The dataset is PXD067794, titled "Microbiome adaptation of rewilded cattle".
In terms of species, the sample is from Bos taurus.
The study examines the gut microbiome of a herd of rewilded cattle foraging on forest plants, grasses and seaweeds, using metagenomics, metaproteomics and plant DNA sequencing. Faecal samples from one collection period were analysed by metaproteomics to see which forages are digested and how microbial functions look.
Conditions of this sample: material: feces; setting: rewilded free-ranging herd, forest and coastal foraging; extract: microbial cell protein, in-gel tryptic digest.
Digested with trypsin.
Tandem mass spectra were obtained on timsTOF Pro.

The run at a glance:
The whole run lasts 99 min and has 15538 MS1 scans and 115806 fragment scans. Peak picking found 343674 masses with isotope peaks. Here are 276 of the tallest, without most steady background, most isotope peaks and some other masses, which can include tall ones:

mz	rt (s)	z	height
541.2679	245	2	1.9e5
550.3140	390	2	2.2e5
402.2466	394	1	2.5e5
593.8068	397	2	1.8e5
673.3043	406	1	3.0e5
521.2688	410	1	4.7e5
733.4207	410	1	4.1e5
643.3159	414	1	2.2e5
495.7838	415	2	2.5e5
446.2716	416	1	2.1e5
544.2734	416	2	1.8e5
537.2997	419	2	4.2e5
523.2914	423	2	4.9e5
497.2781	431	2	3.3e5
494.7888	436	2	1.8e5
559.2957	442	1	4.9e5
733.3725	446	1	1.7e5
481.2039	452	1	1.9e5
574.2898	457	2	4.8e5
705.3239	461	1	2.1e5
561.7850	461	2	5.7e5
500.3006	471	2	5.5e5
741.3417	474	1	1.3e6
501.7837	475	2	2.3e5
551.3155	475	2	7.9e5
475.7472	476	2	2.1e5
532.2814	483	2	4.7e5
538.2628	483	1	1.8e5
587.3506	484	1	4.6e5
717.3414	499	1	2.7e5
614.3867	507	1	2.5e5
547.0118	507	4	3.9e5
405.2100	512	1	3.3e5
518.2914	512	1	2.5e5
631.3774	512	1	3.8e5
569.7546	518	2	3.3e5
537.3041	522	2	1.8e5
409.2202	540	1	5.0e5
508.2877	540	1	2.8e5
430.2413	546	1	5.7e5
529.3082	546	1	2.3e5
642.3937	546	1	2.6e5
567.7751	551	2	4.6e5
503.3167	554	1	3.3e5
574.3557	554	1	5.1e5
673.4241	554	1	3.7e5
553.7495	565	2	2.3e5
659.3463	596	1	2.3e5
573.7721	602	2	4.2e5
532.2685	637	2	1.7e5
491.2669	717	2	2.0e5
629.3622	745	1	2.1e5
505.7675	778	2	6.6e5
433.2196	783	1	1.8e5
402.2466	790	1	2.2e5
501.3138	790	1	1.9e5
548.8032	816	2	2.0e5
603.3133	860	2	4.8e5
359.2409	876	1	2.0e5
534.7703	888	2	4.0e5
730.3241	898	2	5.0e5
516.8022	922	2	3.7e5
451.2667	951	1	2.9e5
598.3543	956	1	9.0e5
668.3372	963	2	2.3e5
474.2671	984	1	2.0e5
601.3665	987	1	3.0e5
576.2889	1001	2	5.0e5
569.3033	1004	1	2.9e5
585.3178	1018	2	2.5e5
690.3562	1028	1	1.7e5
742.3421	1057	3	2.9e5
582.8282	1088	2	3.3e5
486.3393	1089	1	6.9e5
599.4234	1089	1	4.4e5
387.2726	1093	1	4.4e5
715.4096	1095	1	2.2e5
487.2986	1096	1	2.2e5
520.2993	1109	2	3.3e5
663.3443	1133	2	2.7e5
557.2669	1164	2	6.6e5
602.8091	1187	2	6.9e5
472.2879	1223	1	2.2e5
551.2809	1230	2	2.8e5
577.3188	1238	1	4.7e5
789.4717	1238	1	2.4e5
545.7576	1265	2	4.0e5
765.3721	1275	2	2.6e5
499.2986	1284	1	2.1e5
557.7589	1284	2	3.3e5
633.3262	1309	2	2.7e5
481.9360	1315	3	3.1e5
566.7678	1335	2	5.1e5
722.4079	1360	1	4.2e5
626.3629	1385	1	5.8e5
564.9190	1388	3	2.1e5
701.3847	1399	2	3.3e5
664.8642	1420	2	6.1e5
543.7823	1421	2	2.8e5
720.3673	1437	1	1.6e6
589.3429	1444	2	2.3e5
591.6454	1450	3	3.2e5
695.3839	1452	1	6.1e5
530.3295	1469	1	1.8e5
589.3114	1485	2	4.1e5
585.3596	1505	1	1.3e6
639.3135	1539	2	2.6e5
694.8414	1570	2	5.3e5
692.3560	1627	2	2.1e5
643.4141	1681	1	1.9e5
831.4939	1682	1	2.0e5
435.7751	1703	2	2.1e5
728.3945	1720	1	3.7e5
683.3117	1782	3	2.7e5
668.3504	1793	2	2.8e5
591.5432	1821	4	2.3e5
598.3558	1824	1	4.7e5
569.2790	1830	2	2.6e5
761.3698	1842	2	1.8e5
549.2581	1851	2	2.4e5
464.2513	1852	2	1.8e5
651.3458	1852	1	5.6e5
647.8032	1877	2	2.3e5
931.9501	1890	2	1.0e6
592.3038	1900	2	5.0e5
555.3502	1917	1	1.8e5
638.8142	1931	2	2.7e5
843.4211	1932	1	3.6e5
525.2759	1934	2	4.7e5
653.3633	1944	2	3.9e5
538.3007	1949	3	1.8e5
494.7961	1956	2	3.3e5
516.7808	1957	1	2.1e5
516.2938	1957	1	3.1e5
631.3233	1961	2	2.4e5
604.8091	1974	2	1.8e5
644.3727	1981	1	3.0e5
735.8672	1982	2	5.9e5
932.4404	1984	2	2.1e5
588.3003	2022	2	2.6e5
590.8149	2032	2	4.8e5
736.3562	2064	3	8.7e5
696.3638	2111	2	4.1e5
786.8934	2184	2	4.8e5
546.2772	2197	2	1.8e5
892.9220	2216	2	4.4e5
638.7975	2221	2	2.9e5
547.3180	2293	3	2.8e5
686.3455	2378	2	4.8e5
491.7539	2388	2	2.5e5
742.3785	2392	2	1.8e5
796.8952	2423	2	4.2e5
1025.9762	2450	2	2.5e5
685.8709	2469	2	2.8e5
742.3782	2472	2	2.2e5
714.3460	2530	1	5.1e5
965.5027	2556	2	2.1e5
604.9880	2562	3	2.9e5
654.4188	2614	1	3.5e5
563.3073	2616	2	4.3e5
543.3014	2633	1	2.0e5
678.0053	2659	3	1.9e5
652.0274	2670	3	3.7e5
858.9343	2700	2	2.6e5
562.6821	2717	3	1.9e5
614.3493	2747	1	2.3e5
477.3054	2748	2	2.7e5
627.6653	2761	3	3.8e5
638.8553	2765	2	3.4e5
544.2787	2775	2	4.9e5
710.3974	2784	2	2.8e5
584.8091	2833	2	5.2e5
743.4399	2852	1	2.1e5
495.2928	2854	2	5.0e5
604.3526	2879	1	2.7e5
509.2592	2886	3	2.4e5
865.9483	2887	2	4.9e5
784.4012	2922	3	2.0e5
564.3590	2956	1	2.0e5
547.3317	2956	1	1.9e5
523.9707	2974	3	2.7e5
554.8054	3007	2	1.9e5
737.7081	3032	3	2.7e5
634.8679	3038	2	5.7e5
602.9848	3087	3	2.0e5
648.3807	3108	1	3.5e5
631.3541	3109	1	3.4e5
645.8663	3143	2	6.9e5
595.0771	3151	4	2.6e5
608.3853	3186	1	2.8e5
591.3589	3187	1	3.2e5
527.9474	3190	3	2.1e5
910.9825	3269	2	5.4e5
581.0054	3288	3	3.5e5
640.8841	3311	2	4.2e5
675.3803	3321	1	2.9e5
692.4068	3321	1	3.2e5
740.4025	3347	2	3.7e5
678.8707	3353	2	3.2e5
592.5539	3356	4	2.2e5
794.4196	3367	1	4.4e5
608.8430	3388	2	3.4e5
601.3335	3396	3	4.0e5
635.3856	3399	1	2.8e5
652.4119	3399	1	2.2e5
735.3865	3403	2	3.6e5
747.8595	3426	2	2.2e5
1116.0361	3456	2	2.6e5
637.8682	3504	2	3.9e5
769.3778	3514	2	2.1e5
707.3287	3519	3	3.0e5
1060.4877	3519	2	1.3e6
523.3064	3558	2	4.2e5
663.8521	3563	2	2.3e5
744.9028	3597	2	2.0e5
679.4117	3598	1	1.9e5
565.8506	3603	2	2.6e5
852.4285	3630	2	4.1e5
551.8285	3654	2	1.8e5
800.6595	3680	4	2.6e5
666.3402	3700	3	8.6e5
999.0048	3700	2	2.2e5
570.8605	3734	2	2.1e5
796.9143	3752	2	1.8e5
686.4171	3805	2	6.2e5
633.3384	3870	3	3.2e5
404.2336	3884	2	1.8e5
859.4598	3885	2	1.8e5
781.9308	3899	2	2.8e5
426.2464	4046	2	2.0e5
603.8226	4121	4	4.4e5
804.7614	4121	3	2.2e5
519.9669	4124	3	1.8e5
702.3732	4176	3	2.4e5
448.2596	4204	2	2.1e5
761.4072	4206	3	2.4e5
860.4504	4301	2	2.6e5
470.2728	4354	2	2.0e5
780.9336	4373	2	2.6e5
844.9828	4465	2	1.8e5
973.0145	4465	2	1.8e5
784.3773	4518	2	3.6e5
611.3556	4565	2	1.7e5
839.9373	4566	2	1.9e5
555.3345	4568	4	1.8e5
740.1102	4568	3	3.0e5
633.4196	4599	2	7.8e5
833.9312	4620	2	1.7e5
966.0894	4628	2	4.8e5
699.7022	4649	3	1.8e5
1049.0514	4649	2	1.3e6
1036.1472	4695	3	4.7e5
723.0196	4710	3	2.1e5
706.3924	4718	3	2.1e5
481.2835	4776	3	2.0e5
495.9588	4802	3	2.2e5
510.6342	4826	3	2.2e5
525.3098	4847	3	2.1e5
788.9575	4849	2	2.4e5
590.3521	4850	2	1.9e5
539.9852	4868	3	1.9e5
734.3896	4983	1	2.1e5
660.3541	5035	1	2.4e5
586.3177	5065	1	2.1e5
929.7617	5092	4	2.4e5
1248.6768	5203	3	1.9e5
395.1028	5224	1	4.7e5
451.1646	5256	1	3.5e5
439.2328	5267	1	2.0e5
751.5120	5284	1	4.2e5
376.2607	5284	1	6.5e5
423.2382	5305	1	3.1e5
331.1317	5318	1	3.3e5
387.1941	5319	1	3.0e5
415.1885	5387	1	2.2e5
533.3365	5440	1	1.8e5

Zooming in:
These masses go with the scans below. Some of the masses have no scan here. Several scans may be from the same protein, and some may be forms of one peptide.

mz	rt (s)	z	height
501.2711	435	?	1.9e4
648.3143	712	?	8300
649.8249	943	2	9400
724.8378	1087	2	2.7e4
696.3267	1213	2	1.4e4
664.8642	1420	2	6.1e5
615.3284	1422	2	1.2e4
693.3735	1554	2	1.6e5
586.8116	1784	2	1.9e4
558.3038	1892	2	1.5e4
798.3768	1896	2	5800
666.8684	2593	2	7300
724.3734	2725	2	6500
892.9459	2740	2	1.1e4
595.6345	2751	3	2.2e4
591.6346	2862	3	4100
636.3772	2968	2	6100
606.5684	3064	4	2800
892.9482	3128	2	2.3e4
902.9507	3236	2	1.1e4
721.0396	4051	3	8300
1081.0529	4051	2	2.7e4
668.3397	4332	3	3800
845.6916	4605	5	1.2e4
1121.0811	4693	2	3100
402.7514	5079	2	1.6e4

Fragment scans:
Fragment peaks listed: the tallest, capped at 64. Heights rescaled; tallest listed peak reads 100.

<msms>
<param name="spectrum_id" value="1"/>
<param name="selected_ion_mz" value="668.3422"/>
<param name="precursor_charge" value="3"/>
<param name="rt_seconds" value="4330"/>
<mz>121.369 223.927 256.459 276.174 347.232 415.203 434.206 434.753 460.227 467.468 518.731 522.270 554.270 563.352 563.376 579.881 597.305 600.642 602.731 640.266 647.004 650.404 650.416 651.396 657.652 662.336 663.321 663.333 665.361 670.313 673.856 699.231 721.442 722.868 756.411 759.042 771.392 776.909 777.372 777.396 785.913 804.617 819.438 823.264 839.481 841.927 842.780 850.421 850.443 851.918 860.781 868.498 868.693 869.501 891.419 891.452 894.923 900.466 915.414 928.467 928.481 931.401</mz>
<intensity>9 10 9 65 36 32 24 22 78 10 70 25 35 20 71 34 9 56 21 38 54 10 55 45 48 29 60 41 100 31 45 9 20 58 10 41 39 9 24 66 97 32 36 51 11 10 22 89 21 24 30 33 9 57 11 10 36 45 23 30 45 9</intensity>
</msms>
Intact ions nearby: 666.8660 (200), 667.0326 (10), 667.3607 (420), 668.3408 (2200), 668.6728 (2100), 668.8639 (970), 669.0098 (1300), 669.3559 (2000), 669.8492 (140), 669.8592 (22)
Annotation:
563.38,y4+
650.40,y5+ +S
721.44,y6+ +A
868.50,y7+ +F
434.75,y7++
785.91,y13++
850.42,y14++ +E
928.47,y16++ +GV
776.91,y13-H2O++
777.40,y13-NH3++
841.93,y14-NH3++
891.45,y15-NH3++
415.20,b4-H2O+
276.17,a3+
647.00,p-CH4SO+++
662.34,p-H2O+++
Putative peptide: FGVEQNVDM(+15.99)VFASFIRK [90%]

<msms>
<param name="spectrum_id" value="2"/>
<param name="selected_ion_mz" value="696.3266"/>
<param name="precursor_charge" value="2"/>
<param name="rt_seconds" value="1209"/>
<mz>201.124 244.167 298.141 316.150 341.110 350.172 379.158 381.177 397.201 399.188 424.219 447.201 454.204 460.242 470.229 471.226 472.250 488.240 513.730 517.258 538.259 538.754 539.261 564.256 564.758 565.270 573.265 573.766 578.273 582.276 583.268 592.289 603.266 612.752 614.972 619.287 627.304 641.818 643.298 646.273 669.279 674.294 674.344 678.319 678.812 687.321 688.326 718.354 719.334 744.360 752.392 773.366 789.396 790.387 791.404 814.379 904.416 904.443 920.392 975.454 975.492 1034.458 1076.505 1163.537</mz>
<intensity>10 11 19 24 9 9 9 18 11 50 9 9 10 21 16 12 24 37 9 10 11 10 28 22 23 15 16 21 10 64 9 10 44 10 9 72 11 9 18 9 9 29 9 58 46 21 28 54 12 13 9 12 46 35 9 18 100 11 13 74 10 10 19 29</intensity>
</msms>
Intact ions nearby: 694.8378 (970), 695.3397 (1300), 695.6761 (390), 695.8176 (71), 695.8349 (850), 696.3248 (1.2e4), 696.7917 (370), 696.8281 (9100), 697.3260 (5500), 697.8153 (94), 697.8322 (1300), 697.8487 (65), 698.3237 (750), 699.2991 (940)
Annotation:
244.17,y2+ +PK
472.25,y4+ +NN
619.29,y5+ +M(+15.99)
718.35,y6+ +V
789.40,y7+ +A
904.42,y8+ +D
975.45,y9+ +A
1076.51,y10+ +T
538.75,y10++
1163.54,y11+ +S
582.28,y11++
316.15,b3+ +DLS
488.24,b5+ +TA
603.27,b6+ +D
674.29,b7+ +A
773.37,b8+ +V
920.39,b9+ +M(+15.99)
1034.46,b10+ +N
573.27,y11-H2O++
573.77,y11-NH3++
298.14,b3-H2O+
399.19,b4-H2O+
470.23,b5-H2O+
201.12,a2+
460.24,a5+
687.32,p-H2O++
Putative peptide: DLSTADAVM(+15.99)NNPK [99%]

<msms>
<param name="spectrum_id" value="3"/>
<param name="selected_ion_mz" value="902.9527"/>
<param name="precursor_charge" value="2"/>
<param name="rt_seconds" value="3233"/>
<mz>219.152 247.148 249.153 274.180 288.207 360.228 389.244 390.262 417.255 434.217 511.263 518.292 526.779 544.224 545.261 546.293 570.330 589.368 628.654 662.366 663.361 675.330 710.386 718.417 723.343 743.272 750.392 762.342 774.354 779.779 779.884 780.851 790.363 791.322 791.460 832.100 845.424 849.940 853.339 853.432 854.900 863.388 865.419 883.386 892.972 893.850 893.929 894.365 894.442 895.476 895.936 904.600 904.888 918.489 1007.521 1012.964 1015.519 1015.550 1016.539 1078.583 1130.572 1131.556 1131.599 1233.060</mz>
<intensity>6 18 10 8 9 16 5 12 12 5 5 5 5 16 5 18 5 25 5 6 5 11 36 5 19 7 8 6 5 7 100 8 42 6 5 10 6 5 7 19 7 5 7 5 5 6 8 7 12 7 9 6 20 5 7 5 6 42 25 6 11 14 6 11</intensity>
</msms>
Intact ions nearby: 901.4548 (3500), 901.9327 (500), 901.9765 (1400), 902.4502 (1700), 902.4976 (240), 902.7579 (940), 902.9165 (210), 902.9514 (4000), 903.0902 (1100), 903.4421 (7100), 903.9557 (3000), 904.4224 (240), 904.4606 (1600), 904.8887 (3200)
Annotation:
288.21,y2+ +LR
389.24,y3+ +T
589.37,y5+ +SL
718.42,y6+ +E
918.49,y8+ +EA
1015.55,y9+ +P
1130.57,y10+ +D
723.34,y13++ +GEE
779.88,y14++ +I
853.43,y15++ +F
247.15,b2+ +VF
360.23,b3+ +I
417.26,b4+ +G
546.29,b5+ +E
675.33,b6+ +E
790.36,b7+ +D
219.15,a2+
893.93,p-H2O++
894.44,p-NH3++
Putative peptide: VFIGEEDPEAESLTLR [99%]

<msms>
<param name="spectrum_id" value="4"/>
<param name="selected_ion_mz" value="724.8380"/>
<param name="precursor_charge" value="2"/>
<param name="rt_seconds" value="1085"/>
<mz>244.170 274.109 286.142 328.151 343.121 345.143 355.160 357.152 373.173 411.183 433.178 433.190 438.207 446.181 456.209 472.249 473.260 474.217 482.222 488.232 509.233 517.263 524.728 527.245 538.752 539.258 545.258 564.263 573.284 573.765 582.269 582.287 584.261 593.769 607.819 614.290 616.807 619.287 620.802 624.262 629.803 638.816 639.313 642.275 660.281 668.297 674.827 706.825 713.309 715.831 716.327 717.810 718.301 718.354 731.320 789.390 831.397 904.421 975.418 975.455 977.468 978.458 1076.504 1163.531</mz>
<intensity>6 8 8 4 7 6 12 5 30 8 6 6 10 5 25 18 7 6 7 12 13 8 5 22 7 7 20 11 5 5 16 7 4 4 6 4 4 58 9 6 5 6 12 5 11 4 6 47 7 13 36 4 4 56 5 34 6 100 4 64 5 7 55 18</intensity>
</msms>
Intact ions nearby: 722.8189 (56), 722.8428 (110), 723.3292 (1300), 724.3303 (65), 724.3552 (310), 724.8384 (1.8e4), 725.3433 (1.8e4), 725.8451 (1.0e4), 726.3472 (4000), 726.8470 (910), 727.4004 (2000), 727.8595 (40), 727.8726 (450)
Compared with scan 2, this peptide measures about 57.02 Da heavier. Shared peaks include scan 2's y6+, y7+, y8+, y9+, y10+, y10++, y11+ and y11++. Moved by the same mass: scan 2's b3+ to 373.17 (b4+ here), b5+ to 545.26 (b6+ here), b6+ to 660.28 (b7+ here), b7+ to 731.32 (b8+ here).
Annotation:
244.17,y2+ +PK
472.25,y4+ +NN
619.29,y5+ +M(+15.99)
718.35,y6+ +V
789.39,y7+ +A
904.42,y8+ +D
975.46,y9+ +A
488.23,y9++
1076.50,y10+ +T
538.75,y10++
1163.53,y11+ +S
582.27,y11++
638.82,y12++ +L
286.14,b3+ +GDL
373.17,b4+ +S
474.22,b5+ +T
545.26,b6+ +A
660.28,b7+ +D
731.32,b8+ +A
573.77,y11-NH3++
629.80,y12-H2O++
355.16,b4-H2O+
456.21,b5-H2O+
527.25,b6-H2O+
642.28,b7-H2O+
713.31,b8-H2O+
517.26,a6+
715.83,p-H2O++
716.33,p-NH3++
433.18,int DAVM(+15.99)
539.26,y10++ 13C
Putative peptide: GDLSTADAVM(+15.99)NNPK [99%]

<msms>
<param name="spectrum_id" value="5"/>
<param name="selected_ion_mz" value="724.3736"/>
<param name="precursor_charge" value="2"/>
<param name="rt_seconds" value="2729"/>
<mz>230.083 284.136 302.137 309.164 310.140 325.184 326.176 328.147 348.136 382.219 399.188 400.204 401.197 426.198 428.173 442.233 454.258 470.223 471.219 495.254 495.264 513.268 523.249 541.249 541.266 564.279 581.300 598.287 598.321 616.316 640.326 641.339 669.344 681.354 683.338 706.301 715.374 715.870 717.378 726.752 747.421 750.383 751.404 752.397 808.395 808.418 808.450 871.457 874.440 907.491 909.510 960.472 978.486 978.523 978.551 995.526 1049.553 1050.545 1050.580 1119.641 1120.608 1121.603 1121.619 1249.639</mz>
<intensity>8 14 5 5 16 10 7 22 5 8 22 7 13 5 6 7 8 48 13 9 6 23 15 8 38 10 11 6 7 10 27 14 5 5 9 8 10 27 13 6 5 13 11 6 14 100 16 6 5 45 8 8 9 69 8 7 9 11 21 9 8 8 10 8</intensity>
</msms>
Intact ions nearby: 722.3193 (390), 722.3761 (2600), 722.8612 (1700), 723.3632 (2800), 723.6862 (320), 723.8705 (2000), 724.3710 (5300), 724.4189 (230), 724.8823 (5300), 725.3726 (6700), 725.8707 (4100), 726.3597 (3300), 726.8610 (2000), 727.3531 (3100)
Annotation:
581.30,y5+
751.40,y7+ +AV
808.42,y8+ +G
907.49,y9+ +V
978.52,y10+ +A
1049.55,y11+ +A
1120.61,y12+ +A
1249.64,y13+ +E
328.15,b3+ +PTE
399.19,b4+ +A
470.22,b5+ +A
541.27,b6+ +A
640.33,b7+ +V
616.32,y13-H2O++
310.14,b3-H2O+
523.25,b6-H2O+
750.38,b9-H2O+
978.49,b11-H2O+
513.27,a6+
715.37,p-H2O++
715.87,p-NH3++
1121.60,y12+ 13C
1121.62,y12+ 13C
Putative peptide: PTEAAAVGAVEASFK [99%]

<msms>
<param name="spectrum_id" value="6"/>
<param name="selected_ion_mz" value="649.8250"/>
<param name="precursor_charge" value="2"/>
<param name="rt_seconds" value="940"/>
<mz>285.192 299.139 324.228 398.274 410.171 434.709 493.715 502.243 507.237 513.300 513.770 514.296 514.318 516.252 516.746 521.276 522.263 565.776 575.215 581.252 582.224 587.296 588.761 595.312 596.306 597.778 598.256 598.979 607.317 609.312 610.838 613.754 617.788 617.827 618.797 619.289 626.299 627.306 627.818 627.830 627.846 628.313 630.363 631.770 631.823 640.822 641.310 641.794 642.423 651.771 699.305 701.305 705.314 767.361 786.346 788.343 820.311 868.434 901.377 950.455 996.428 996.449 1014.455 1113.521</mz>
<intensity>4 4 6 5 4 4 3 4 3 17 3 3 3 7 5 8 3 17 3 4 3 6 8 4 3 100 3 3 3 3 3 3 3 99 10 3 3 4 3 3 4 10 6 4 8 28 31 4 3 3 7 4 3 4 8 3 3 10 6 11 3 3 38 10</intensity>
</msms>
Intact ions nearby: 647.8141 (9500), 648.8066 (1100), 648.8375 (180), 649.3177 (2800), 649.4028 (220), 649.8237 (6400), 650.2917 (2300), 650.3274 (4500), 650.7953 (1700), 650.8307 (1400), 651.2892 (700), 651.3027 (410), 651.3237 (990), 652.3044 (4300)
Annotation:
699.31,y6+
786.35,y7+ +S
901.38,y8+ +D
1014.46,y9+ +L
1113.52,y10+ +V
285.19,b2+ +(+57.02)-KV
398.27,b3+ +L
513.30,b4+ +D
950.46,y9-CH4SO+
996.45,y9-H2O+
617.83,p-CH4SO++
640.82,p-H2O++
641.31,p-NH3++
Putative peptide: (+57.02)-KVLDSFSNGM(+15.99)K [70%] / K(+57.02)VLDSFSNGM(+15.99)K [15%]
These differ only in where the modification sits.

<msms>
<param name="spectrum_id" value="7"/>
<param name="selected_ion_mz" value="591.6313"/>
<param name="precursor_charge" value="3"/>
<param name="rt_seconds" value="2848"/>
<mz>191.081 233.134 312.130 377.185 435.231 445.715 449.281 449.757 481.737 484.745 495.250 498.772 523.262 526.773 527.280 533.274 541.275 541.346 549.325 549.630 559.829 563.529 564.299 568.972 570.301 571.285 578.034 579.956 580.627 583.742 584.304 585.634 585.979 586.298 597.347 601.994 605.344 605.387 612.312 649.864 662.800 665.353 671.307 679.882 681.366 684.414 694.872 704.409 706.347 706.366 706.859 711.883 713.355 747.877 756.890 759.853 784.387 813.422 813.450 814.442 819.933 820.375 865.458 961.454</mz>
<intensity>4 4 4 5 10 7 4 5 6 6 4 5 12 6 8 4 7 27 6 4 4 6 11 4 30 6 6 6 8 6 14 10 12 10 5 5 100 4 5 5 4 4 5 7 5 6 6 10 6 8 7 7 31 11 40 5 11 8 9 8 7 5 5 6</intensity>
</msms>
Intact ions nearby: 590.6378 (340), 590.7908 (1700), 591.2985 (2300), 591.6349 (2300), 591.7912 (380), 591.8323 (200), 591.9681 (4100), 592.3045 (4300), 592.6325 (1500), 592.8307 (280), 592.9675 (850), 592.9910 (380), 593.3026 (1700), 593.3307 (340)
Annotation:
541.28,y4+
612.31,y5+ +A
713.36,y6+ +T
706.37,y13++
756.89,y14++ +T
813.42,y15++ +L
445.72,b8++
961.45,b9+ +A
377.19,y3-NH3+
523.26,y4-H2O+
865.46,y8-H2O+
747.88,y14-H2O++
233.13,a2+
570.30,p-CH4SO+++
585.63,p-H2O+++
Putative peptide: M(+15.99)LTAEEKAAVTAFW(+3.99)GK [85%]

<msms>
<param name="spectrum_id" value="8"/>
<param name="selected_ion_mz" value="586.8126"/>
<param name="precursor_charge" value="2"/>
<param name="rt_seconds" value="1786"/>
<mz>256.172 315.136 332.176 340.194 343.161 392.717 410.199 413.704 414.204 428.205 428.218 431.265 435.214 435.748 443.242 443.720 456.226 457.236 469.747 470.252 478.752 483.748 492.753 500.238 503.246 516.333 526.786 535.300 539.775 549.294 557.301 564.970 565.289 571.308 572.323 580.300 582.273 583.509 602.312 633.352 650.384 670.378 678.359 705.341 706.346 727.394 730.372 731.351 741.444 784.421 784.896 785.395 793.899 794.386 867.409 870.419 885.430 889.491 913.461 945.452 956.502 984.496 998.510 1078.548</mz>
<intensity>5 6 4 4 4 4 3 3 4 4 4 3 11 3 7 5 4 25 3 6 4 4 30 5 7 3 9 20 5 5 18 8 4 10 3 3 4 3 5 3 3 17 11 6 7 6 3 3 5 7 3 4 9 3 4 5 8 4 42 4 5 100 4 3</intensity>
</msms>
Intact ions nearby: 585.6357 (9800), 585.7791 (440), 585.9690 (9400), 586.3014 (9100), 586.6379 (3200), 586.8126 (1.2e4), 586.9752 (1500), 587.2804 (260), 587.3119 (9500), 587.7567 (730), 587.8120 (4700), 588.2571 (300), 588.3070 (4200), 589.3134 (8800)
Annotation:
503.25,y6+
602.31,y7+ +V
731.35,y8+ +E
945.45,y10+ +VD
571.31,b5+
670.38,b6+ +V
727.39,b7+ +G
784.42,b8+ +G
392.72,b8++
913.46,b9+ +E
457.24,b9++
984.50,b10+ +A
492.75,b10++
549.29,b11++ +L
428.22,y5-H2O+
483.75,b10-H2O++
956.50,a10+
343.16,int EVGG
Putative peptide: VKVDEVGGEALG [99%]

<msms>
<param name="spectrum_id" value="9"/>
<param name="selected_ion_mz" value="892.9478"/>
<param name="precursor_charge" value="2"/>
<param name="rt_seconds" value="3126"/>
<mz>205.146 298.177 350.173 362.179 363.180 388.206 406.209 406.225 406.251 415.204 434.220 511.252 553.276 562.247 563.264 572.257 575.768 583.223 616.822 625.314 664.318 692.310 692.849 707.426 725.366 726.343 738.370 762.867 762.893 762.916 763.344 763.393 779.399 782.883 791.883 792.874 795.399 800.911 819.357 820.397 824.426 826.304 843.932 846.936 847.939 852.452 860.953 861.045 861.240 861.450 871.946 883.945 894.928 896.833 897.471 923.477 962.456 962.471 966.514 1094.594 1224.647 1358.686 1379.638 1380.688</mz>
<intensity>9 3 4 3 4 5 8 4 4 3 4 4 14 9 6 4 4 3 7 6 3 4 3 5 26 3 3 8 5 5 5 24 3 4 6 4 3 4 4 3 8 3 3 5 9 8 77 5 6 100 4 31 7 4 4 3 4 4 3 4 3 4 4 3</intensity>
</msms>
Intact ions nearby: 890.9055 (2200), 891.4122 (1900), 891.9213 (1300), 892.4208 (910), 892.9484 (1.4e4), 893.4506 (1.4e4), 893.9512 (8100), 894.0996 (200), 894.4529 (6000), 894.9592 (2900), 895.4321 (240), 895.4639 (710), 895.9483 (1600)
Annotation:
406.21,y3+ +W(+15.99)GK
553.28,y4+ +F
725.37,y6+ +TA
824.43,y7+ +V
966.51,y9+ +AA
1094.59,y10+ +K
762.89,y14++
362.18,b3+ +M(+15.99)LT
562.25,b5+ +AE
616.82,b12++
298.18,b3-CH4SO+
415.20,b4-H2O+
897.47,b9-CH4SO+
782.88,b14-NH3++
860.95,p-CH4SO++
883.95,p-H2O++
861.45,p-CH4SO++ 13C
Putative peptide: M(+15.99)LTAEEKAAVTAFW(+15.99)GK [35%]

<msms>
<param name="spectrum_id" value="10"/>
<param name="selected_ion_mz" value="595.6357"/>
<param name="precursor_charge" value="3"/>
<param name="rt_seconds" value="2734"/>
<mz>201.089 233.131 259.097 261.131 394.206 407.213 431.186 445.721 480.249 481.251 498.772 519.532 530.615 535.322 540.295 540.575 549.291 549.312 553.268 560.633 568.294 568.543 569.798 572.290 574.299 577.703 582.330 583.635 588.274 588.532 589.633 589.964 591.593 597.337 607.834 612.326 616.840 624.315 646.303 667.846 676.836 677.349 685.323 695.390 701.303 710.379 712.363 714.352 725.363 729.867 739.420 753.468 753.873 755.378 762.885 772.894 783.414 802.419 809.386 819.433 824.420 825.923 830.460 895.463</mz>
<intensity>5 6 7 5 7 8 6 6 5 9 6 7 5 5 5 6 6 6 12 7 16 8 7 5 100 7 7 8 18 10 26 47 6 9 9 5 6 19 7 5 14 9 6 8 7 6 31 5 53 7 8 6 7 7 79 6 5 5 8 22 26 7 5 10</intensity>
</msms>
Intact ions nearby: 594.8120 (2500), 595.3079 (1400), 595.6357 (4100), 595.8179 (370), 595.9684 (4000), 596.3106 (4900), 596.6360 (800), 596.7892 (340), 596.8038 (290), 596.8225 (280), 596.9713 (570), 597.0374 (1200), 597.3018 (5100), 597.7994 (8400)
Relative to scan 7, this peptide measures about 12.01 Da heavier. Shared peaks include scan 7's b8++. Shifted by that mass, divided by the ion's charge: scan 7's y5+ to 624.32, y6+ to 725.36, y13++ to 712.36, y14++ to 762.89, y15++ to 819.43.
Annotation:
553.27,y4+
624.32,y5+ +A
725.36,y6+ +T
824.42,y7+ +V
895.46,y8+ +A
612.33,y11++ +EKA
676.84,y12++ +E
712.36,y13++ +A
762.89,y14++ +T
819.43,y15++ +L
261.13,b2+ +M(+15.99)L
445.72,b8++
667.85,y12-H2O++
753.87,y14-H2O++
572.29,b11-H2O++
233.13,a2+
574.30,p-CH4SO+++
589.63,p-H2O+++
589.96,p-NH3+++
201.09,int AE
Putative peptide: M(+15.99)LTAEEKAAVTAFW(+15.99)GK [70%]

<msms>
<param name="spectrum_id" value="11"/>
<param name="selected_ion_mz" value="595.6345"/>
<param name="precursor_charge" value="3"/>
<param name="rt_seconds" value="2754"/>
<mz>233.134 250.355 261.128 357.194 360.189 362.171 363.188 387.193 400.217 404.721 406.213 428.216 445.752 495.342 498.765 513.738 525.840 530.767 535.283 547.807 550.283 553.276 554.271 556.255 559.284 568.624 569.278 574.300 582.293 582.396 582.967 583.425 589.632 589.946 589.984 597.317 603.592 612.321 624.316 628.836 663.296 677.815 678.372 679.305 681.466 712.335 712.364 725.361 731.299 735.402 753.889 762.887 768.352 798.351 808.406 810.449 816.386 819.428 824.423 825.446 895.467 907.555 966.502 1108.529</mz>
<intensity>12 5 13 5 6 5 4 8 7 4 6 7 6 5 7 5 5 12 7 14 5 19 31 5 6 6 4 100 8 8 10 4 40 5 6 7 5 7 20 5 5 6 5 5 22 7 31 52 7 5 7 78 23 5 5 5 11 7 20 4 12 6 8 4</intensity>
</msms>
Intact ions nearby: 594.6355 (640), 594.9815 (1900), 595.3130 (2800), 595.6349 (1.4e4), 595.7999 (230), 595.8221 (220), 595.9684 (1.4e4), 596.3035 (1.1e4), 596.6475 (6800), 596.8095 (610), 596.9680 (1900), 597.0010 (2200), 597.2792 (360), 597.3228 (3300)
Against scan 7, the neutral mass is about 12.01 Da heavier. Moved by the same mass, divided by the ion's charge: scan 7's y4+ to 553.28, y5+ to 624.32, y6+ to 725.36, y13++ to 712.36, y14++ to 762.89.
Annotation:
406.21,y3+ +W(+15.99)GK
553.28,y4+ +F
624.32,y5+ +A
725.36,y6+ +T
363.19,y6++
824.42,y7+ +V
895.47,y8+ +A
966.50,y9+ +A
547.81,y10++ +K
612.32,y11++ +E
712.36,y13++ +AE
762.89,y14++ +T
819.43,y15++ +L
261.13,b2+ +M(+15.99)L
362.17,b3+ +T
530.77,b10++
753.89,y14-H2O++
233.13,a2+
574.30,p-CH4SO+++
589.63,p-H2O+++
400.22,int EKAA
Putative peptide: M(+15.99)LTAEEKAAVTAFW(+15.99)GK [75%]

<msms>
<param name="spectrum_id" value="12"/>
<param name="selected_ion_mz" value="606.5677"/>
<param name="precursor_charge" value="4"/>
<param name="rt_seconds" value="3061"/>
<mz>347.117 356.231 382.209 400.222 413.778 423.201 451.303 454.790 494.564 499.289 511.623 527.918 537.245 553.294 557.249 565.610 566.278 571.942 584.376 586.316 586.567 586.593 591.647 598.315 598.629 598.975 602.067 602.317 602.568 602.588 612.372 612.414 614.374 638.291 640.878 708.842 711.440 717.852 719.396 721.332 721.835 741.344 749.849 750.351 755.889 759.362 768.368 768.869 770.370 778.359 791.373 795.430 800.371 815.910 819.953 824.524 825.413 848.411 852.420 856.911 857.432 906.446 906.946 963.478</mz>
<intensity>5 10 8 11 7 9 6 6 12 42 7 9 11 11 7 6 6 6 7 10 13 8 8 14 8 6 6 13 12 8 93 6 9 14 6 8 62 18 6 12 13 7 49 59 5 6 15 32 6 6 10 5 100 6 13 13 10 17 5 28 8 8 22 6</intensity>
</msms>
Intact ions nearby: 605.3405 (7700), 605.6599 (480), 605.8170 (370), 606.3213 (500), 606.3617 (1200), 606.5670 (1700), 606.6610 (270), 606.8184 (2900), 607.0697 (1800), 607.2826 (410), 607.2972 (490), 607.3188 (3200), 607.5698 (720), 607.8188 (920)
Annotation:
423.20,y3+ +TM(+15.99)R
537.25,y4+ +N
638.29,y5+ +T
721.33,y12++
749.85,y13++ +G
800.37,y14++ +T
856.91,y15++ +L
906.45,y16++ +V
400.22,b4+
499.29,b5+ +V
612.37,b6+ +I
711.44,b7+ +V
824.52,b8+ +L
819.95,b16++
717.85,y13-CH4SO++
768.37,y14-CH4SO++
382.21,b4-H2O+
584.38,a6+
602.07,p-H2O++++
602.32,p-NH3++++
602.57,p-NH3++++ 13C
721.84,y12++ 13C
750.35,y13++ 13C
Putative peptide: KGDVVIVLTGWRP(+15.99)GSGFTNTM(+15.99)R [40%] / KGDVVIVLTGW(+15.99)RPGSGFTNTM(+15.99)R [30%]
These differ only in where the modification sits.

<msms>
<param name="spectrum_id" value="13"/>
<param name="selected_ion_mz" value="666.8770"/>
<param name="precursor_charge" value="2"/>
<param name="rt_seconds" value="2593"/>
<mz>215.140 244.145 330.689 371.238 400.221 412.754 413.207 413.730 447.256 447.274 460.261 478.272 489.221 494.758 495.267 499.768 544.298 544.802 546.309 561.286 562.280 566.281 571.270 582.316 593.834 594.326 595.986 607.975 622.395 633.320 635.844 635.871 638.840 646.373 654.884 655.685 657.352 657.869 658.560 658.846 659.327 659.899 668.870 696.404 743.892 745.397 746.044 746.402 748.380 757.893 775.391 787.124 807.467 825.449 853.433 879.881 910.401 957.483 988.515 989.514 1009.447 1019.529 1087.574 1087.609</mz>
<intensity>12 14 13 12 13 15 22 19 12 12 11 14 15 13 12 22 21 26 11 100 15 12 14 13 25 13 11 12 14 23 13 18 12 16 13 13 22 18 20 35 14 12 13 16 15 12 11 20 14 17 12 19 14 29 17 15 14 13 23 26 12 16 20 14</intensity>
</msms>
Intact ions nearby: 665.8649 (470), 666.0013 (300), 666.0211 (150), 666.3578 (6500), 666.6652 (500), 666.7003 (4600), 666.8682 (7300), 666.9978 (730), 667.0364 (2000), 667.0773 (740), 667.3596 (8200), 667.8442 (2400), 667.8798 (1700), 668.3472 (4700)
Annotation:
244.15,b2+ +SR
696.40,b6+
825.45,b7+ +E
988.52,b8+ +Y
494.76,b8++
1087.57,b9+ +V
544.30,b9++
593.83,b10++ +V
657.87,p-H2O++
544.80,b9++ 13C
989.51,b8+ 13C
Putative peptide: SRPELLEYVVK [95%]

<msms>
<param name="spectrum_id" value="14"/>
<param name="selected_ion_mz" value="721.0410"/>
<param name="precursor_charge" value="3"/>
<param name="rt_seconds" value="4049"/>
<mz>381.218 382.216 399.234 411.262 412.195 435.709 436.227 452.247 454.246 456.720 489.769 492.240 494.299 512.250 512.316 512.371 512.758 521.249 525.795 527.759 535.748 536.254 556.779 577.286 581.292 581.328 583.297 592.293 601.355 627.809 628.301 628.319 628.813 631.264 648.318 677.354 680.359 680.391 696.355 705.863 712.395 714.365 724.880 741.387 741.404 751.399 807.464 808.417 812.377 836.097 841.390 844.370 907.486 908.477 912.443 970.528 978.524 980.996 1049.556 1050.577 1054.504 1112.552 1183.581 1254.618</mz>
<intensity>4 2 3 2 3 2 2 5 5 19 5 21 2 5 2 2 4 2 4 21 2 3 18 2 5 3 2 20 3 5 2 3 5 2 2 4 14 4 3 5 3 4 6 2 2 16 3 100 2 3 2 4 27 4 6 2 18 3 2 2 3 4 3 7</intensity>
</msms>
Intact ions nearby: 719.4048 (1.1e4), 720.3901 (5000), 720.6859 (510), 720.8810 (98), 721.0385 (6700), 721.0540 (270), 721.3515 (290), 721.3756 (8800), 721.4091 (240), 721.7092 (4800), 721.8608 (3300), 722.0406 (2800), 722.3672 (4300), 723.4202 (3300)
Relative to scan 5, this peptide measures about 713.37 Da heavier. Recurring here: that scan's y5+, y7+, y8+, y9+, y10+ and y11+. Moved by the same mass: scan 5's b4+ to 1112.55 (b11+ here), b5+ to 1183.58 (b12+ here), b6+ to 1254.62 (b13+ here).
Annotation:
381.22,y3+ +SFK
452.25,y4+ +A
581.29,y5+ +E
680.36,y6+ +V
751.40,y7+ +A
808.42,y8+ +G
907.49,y9+ +V
454.25,y9++
978.52,y10+ +A
489.77,y10++
1049.56,y11+ +A
981.00,y20++
411.26,b4+
714.37,b7+ +TSD
1112.55,b11+
1183.58,b12+ +A
1254.62,b13+ +A
494.30,b5-H2O+
581.33,b6-H2O+
696.36,b7-H2O+
Putative peptide: LSPITSDPTEAAAVGAVEASFK [99%]

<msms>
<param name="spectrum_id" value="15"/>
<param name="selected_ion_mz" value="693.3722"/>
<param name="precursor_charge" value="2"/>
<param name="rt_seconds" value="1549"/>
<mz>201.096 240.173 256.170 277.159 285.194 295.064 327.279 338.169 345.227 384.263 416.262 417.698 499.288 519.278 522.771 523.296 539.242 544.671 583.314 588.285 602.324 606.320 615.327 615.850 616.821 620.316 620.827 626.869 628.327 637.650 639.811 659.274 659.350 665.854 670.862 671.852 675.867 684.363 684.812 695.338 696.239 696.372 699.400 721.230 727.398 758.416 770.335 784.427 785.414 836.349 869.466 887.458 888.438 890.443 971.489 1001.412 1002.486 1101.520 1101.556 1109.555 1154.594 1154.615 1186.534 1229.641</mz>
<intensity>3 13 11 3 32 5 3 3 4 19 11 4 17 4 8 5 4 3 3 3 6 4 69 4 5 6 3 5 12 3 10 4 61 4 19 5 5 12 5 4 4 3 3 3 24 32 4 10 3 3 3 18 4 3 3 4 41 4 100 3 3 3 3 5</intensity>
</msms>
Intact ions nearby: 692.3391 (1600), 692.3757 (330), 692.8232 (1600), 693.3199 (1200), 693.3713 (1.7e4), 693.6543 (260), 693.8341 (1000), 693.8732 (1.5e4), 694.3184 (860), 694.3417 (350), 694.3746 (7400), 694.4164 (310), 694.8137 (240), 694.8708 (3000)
Annotation:
345.23,y3+ +LGR
416.26,y4+ +A
602.32,y6+ +GE
659.35,y7+ +G
758.42,y8+ +V
887.46,y9+ +E
1002.49,y10+ +D
1101.56,y11+ +V
1229.64,y12+ +K
615.33,y12++
285.19,b2+ +(+57.02)-VK
384.26,b3+ +V
499.29,b4+ +D
628.33,b5+ +E
727.40,b6+ +V
784.43,b7+ +G
1154.62,b11+
606.32,b12++ +G
699.40,a6+
684.36,p-H2O++
Putative peptide: (+57.02)-VKVDEVGGEALGR [85%]

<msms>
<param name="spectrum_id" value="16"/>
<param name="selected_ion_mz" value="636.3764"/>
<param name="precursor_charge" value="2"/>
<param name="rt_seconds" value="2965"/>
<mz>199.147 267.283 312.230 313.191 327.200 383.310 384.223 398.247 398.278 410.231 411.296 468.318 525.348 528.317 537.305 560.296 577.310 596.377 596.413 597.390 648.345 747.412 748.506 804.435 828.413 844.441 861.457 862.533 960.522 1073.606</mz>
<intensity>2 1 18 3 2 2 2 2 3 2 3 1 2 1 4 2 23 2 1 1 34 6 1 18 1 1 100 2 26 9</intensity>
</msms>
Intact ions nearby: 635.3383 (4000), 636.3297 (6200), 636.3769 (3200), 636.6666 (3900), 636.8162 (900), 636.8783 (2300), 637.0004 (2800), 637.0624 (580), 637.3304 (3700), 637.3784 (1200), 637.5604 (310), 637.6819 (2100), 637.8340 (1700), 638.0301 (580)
Annotation:
577.31,y5+
648.35,y6+ +A
747.41,y7+ +V
804.44,y8+ +G
861.46,y9+ +G
960.52,y10+ +V
1073.61,y11+ +L
537.31,y11++
199.15,b2+ +VV
312.23,b3+ +L
411.30,b4+ +V
468.32,b5+ +G
525.35,b6+ +G
844.44,y9-NH3+
327.20,int LVGG
Putative peptide: VVLVGGVAPASFR [99%]

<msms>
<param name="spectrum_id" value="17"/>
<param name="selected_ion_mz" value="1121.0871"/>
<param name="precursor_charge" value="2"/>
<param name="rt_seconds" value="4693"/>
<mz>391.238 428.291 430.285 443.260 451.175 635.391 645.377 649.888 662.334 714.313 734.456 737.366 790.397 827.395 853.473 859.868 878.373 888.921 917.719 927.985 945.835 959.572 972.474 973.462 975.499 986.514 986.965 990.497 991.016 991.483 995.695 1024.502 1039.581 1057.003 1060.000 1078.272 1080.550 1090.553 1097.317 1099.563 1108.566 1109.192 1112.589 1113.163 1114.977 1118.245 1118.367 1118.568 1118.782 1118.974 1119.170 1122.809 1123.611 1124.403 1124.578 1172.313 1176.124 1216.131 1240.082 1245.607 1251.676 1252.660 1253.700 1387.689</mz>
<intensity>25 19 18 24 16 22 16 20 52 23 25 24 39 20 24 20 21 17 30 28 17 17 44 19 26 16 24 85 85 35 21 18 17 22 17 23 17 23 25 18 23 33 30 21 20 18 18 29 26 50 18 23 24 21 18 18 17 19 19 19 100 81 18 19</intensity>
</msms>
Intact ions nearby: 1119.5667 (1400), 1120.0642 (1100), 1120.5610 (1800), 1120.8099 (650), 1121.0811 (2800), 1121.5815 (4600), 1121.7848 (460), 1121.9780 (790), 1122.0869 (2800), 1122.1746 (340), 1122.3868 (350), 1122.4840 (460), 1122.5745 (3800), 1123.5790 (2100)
Annotation: -
Putative peptide: no reliable match

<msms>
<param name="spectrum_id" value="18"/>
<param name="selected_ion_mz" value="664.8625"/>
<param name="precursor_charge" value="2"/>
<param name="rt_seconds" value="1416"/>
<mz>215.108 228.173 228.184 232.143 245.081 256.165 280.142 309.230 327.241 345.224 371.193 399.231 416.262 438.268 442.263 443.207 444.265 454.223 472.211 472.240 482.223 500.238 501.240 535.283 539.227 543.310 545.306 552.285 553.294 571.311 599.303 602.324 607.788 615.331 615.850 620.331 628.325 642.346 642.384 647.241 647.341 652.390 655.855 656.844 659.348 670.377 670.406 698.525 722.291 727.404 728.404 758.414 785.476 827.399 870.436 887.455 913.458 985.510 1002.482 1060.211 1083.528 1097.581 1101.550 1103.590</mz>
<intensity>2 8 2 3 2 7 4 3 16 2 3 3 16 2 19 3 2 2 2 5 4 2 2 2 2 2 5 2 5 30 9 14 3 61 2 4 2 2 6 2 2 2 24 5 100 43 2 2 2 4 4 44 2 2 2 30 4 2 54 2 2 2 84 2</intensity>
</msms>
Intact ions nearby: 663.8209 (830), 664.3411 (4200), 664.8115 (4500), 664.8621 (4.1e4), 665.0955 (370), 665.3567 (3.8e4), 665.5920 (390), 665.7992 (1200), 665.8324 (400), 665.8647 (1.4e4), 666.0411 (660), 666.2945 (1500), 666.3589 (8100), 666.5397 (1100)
Compared with scan 15, the neutral mass is about 57.02 Da lighter. Shared peaks include that scan's y4+, y6+, y7+, y8+, y9+, y10+, y11+ and y12++. Moved by the same mass: that scan's b2+ to 228.17, b3+ to 327.24, b4+ to 442.26, b5+ to 571.31, b6+ to 670.38.
Annotation:
232.14,y2+ +GR
345.22,y3+ +L
416.26,y4+ +A
545.31,y5+ +E
602.32,y6+ +G
659.35,y7+ +G
758.41,y8+ +V
887.46,y9+ +E
1002.48,y10+ +D
1101.55,y11+ +V
615.33,y12++ +K
228.17,b2+ +VK
327.24,b3+ +V
442.26,b4+ +D
571.31,b5+ +E
670.38,b6+ +V
727.40,b7+ +G
913.46,b9+ +GE
1097.58,b11+ +AL
399.23,y4-NH3+
371.19,y8-NH3++
870.44,y9-NH3+
1083.53,y11-H2O+
309.23,b3-H2O+
553.29,b5-H2O+
543.31,a5+
642.38,a6+
655.86,p-H2O++
472.24,int KVDE
Putative peptide: VKVDEVGGEALGR [99%]

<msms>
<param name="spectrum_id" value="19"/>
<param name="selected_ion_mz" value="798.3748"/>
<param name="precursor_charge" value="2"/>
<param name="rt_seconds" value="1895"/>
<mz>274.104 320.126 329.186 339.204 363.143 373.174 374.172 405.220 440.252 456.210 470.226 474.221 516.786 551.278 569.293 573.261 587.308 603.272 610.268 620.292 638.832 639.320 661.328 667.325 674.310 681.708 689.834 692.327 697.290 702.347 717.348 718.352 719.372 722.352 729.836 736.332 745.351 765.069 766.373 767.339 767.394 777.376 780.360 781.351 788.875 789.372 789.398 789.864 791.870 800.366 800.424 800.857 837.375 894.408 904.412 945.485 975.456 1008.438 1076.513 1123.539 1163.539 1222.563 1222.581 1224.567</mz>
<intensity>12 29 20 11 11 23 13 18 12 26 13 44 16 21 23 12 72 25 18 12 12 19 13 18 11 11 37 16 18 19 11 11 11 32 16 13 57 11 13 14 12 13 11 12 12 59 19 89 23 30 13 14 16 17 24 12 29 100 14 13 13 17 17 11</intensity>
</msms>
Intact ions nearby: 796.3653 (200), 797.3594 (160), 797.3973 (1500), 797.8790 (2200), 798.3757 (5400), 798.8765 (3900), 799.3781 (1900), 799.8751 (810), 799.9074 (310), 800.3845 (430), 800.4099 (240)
Against scan 4, the neutral mass is about 147.07 Da heavier. Recurring here: that scan's y6+, y7+, y8+, y9+, y10+ and y11+. Shifted by that mass: that scan's b6+ to 692.33 (b7+ here).
Annotation:
718.35,y6+
789.40,y7+ +A
904.41,y8+ +D
975.46,y9+ +A
1076.51,y10+ +T
1163.54,y11+ +S
320.13,b3+ +FGD
692.33,b7+
573.26,y11-H2O++
603.27,b6-H2O+
674.31,b7-H2O+
766.37,p-CH4SO++
789.37,p-H2O++
789.86,p-NH3++
373.17,int GDLS
Putative peptide: FGDLSTADAVM(+15.99)NNPK [95%]

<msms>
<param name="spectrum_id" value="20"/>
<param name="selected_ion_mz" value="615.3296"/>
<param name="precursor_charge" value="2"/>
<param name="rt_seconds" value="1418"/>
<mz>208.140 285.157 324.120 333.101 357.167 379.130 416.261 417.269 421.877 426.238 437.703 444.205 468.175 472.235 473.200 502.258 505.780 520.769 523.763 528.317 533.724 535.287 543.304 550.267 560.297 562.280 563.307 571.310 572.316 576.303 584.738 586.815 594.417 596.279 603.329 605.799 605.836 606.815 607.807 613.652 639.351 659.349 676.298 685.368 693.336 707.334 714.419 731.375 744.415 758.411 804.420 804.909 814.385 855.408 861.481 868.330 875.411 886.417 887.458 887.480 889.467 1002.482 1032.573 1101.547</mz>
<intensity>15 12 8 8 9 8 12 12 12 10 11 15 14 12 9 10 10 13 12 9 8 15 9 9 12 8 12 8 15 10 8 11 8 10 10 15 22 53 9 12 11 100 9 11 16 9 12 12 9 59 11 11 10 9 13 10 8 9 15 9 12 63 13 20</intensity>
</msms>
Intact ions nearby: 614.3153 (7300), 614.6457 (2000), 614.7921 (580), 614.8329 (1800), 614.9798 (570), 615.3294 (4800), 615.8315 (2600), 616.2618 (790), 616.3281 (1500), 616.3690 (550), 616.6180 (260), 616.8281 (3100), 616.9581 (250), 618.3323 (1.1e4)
Against scan 18, this peptide measures about 99.07 Da lighter. The peaks in common include that scan's y4+, y7+, y8+, y9+, y10+ and y11+. Moved by the same mass: that scan's b5+ to 472.24 (b4+ here), b6+ to 571.31 (b5+ here), b9+ to 814.39 (b8+ here).
Annotation:
416.26,y4+
659.35,y7+ +GGE
758.41,y8+ +V
887.46,y9+ +E
1002.48,y10+ +D
1101.55,y11+ +V
472.24,b4+
571.31,b5+ +V
814.39,b8+ +GGE
606.82,p-NH3++
Putative peptide: KVDEVGGEALGR [99%]

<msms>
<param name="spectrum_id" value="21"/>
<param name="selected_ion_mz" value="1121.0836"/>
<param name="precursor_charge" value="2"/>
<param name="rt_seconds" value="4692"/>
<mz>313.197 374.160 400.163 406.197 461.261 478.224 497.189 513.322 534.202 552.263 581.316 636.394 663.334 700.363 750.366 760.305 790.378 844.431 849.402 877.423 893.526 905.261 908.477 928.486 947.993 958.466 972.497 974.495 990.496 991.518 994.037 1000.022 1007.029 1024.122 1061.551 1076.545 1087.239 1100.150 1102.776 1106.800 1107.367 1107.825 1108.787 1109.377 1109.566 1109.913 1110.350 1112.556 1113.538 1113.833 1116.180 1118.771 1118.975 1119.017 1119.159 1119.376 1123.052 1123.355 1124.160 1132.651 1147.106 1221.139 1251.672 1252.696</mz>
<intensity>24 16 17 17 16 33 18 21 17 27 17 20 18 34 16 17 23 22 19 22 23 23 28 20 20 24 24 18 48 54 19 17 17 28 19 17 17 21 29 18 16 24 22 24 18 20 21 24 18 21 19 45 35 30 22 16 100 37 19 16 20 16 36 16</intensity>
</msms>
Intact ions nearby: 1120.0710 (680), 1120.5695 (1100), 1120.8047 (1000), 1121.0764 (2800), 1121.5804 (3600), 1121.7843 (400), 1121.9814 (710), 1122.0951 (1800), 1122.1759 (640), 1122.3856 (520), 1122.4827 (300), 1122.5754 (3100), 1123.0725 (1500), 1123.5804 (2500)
Annotation:
1251.67,y11+
790.38,b6+
877.42,b7+ +S
990.50,b8+ +L
972.50,b8-H2O+
1112.56,p-NH3++
Putative peptide: FIQAW(+15.99)QSLPDFGISYVVVR [20%] / FTQKSSLNVHM(+15.99)RTHRPER with an M+1 precursor [15%]
Different peptides fit this precursor.

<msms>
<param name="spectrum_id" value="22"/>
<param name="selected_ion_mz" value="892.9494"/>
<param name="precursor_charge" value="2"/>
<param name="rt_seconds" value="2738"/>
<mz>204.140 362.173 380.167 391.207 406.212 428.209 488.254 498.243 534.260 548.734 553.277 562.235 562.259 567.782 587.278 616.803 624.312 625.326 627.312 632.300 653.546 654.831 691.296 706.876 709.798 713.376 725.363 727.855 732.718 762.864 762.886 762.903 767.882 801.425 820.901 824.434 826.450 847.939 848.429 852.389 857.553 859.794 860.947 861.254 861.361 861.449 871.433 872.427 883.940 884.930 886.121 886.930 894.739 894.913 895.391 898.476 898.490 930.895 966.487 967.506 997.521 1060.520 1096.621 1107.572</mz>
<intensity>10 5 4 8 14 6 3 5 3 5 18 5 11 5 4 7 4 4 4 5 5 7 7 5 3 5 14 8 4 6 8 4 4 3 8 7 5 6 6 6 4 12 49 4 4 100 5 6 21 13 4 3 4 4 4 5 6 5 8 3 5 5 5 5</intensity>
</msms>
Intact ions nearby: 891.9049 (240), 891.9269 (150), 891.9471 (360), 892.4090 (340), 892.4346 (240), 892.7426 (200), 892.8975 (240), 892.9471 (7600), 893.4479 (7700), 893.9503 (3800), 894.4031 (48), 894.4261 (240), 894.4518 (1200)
Relative to scan 7, the neutral mass is about 12.01 Da heavier. Shifted by that mass, divided by the ion's charge: scan 7's y4+ to 553.28, y5+ to 624.31, y6+ to 725.36, y14++ to 762.89.
Annotation:
406.21,y3+ +W(+15.99)GK
553.28,y4+ +F
624.31,y5+ +A
725.36,y6+ +T
824.43,y7+ +V
966.49,y9+ +AA
762.89,y14++
362.17,b3+ +M(+15.99)LT
562.26,b5+ +AE
691.30,b6+ +E
1060.52,b10+
616.80,b12++ +TA
872.43,b8-H2O+
534.26,a5+
860.95,p-CH4SO++
883.94,p-H2O++
861.45,p-CH4SO++ 13C
Putative peptide: M(+15.99)LTAEEKAAVTAFW(+15.99)GK [70%]

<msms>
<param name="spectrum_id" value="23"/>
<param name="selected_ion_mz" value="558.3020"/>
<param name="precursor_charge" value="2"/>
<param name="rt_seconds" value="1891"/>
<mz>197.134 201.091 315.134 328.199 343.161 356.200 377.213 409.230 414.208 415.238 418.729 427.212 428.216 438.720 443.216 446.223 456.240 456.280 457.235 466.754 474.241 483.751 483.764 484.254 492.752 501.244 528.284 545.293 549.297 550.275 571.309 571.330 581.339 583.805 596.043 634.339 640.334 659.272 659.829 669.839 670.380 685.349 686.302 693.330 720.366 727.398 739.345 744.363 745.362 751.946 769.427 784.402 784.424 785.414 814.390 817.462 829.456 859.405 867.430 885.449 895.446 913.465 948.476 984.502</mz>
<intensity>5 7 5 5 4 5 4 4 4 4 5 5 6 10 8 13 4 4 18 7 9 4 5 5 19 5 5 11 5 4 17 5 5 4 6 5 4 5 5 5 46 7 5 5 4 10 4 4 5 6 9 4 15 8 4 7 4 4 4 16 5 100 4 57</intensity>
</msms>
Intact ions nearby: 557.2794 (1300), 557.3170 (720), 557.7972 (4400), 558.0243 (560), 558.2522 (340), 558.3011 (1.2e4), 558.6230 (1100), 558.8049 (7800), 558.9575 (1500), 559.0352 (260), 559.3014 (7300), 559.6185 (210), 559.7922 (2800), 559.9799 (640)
Relative to scan 8, the neutral mass is about 57.02 Da lighter. The peaks in common include that scan's b5+, b6+, b7+, b8+, b9+, b9++, b10+ and b10++. Shifted by that mass: that scan's y6+ to 446.22 (y5+ here), y7+ to 545.29 (y6+ here).
Annotation:
446.22,y5+
545.29,y6+ +V
571.31,b5+
670.38,b6+ +V
727.40,b7+ +G
784.42,b8+ +G
913.47,b9+ +E
457.24,b9++
984.50,b10+ +A
492.75,b10++
428.22,y5-H2O+
895.45,b9-H2O+
483.75,b10-H2O++
549.30,p-H2O++
343.16,int EVGG
443.22,int VDEV
484.25,b10-H2O++ 13C
Putative peptide: VKVDEVGGEAL [99%]

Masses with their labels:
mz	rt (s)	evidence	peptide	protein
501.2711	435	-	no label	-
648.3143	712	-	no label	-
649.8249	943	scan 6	(+57.02)-KVLDSFSNGM(+15.99)K (site uncertain)	HBB (or a close relative)
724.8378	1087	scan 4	GDLSTADAVM(+15.99)NNPK	HBB (or a close relative)
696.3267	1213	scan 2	DLSTADAVM(+15.99)NNPK	HBB (or a close relative)
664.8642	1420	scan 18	VKVDEVGGEALGR	HBB (or a close relative)
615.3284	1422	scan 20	KVDEVGGEALGR	HBB (or a close relative)
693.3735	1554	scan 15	(+57.02)-VKVDEVGGEALGR	HBB (or a close relative)
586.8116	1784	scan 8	VKVDEVGGEALG	HBB (or a close relative)
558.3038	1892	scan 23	VKVDEVGGEAL	HBB (or a close relative)
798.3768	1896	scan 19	FGDLSTADAVM(+15.99)NNPK	HBB (or a close relative)
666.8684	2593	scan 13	SRPELLEYVVK	TRIM25
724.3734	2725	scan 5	PTEAAAVGAVEASFK	PKM2
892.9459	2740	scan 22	M(+15.99)LTAEEKAAVTAFW(+15.99)GK (uncertain)	HBB (or a close relative), if the peptide is right
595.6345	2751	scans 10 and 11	M(+15.99)LTAEEKAAVTAFW(+15.99)GK (uncertain)	HBB (or a close relative), if the peptide is right
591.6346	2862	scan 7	M(+15.99)LTAEEKAAVTAFW(+3.99)GK	HBB (or a close relative)
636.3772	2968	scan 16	VVLVGGVAPASFR	FERMT3
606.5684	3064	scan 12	KGDVVIVLTGWRP(+15.99)GSGFTNTM(+15.99)R (only a guess)	PKM2, if the peptide is right
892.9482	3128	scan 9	M(+15.99)LTAEEKAAVTAFW(+15.99)GK (only a guess)	HBB (or a close relative), if the peptide is right
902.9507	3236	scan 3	VFIGEEDPEAESLTLR	FERMT3
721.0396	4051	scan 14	LSPITSDPTEAAAVGAVEASFK	PKM2
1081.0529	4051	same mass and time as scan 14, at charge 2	LSPITSDPTEAAAVGAVEASFK	PKM2
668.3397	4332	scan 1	FGVEQNVDM(+15.99)VFASFIRK	PKM2
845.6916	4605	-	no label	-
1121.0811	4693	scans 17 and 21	FIQAW(+15.99)QSLPDFGISYVVVR (only a guess)	FERMT3, if the peptide is right
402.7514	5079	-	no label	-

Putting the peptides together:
- Scans 1, 5 and 14: 3 peptides of Pyruvate kinase (PKM2, Q3ZC87). These scans cover residues 265-281 and 435-456 of its 565 residues. Scan 12 may belong here too.
- Scans 2, 4, 6, 7, 8, 15, 18, 19, 20 and 23: 9 peptides of Hemoglobin subunit beta (HBB, P02070). These scans cover residues 1-29, 44-58 and 65-75 of its 145 residues. 4 of the peptides could also come from a close relative. Scans 9, 10, 11 and 22 may belong here too.
- Scans 3 and 16: 2 peptides of Fermitin family homolog 3 (FERMT3, Q32LP0). These scans cover residues 20-35 and 167-179 of its 665 residues. Scan 21 may belong here too.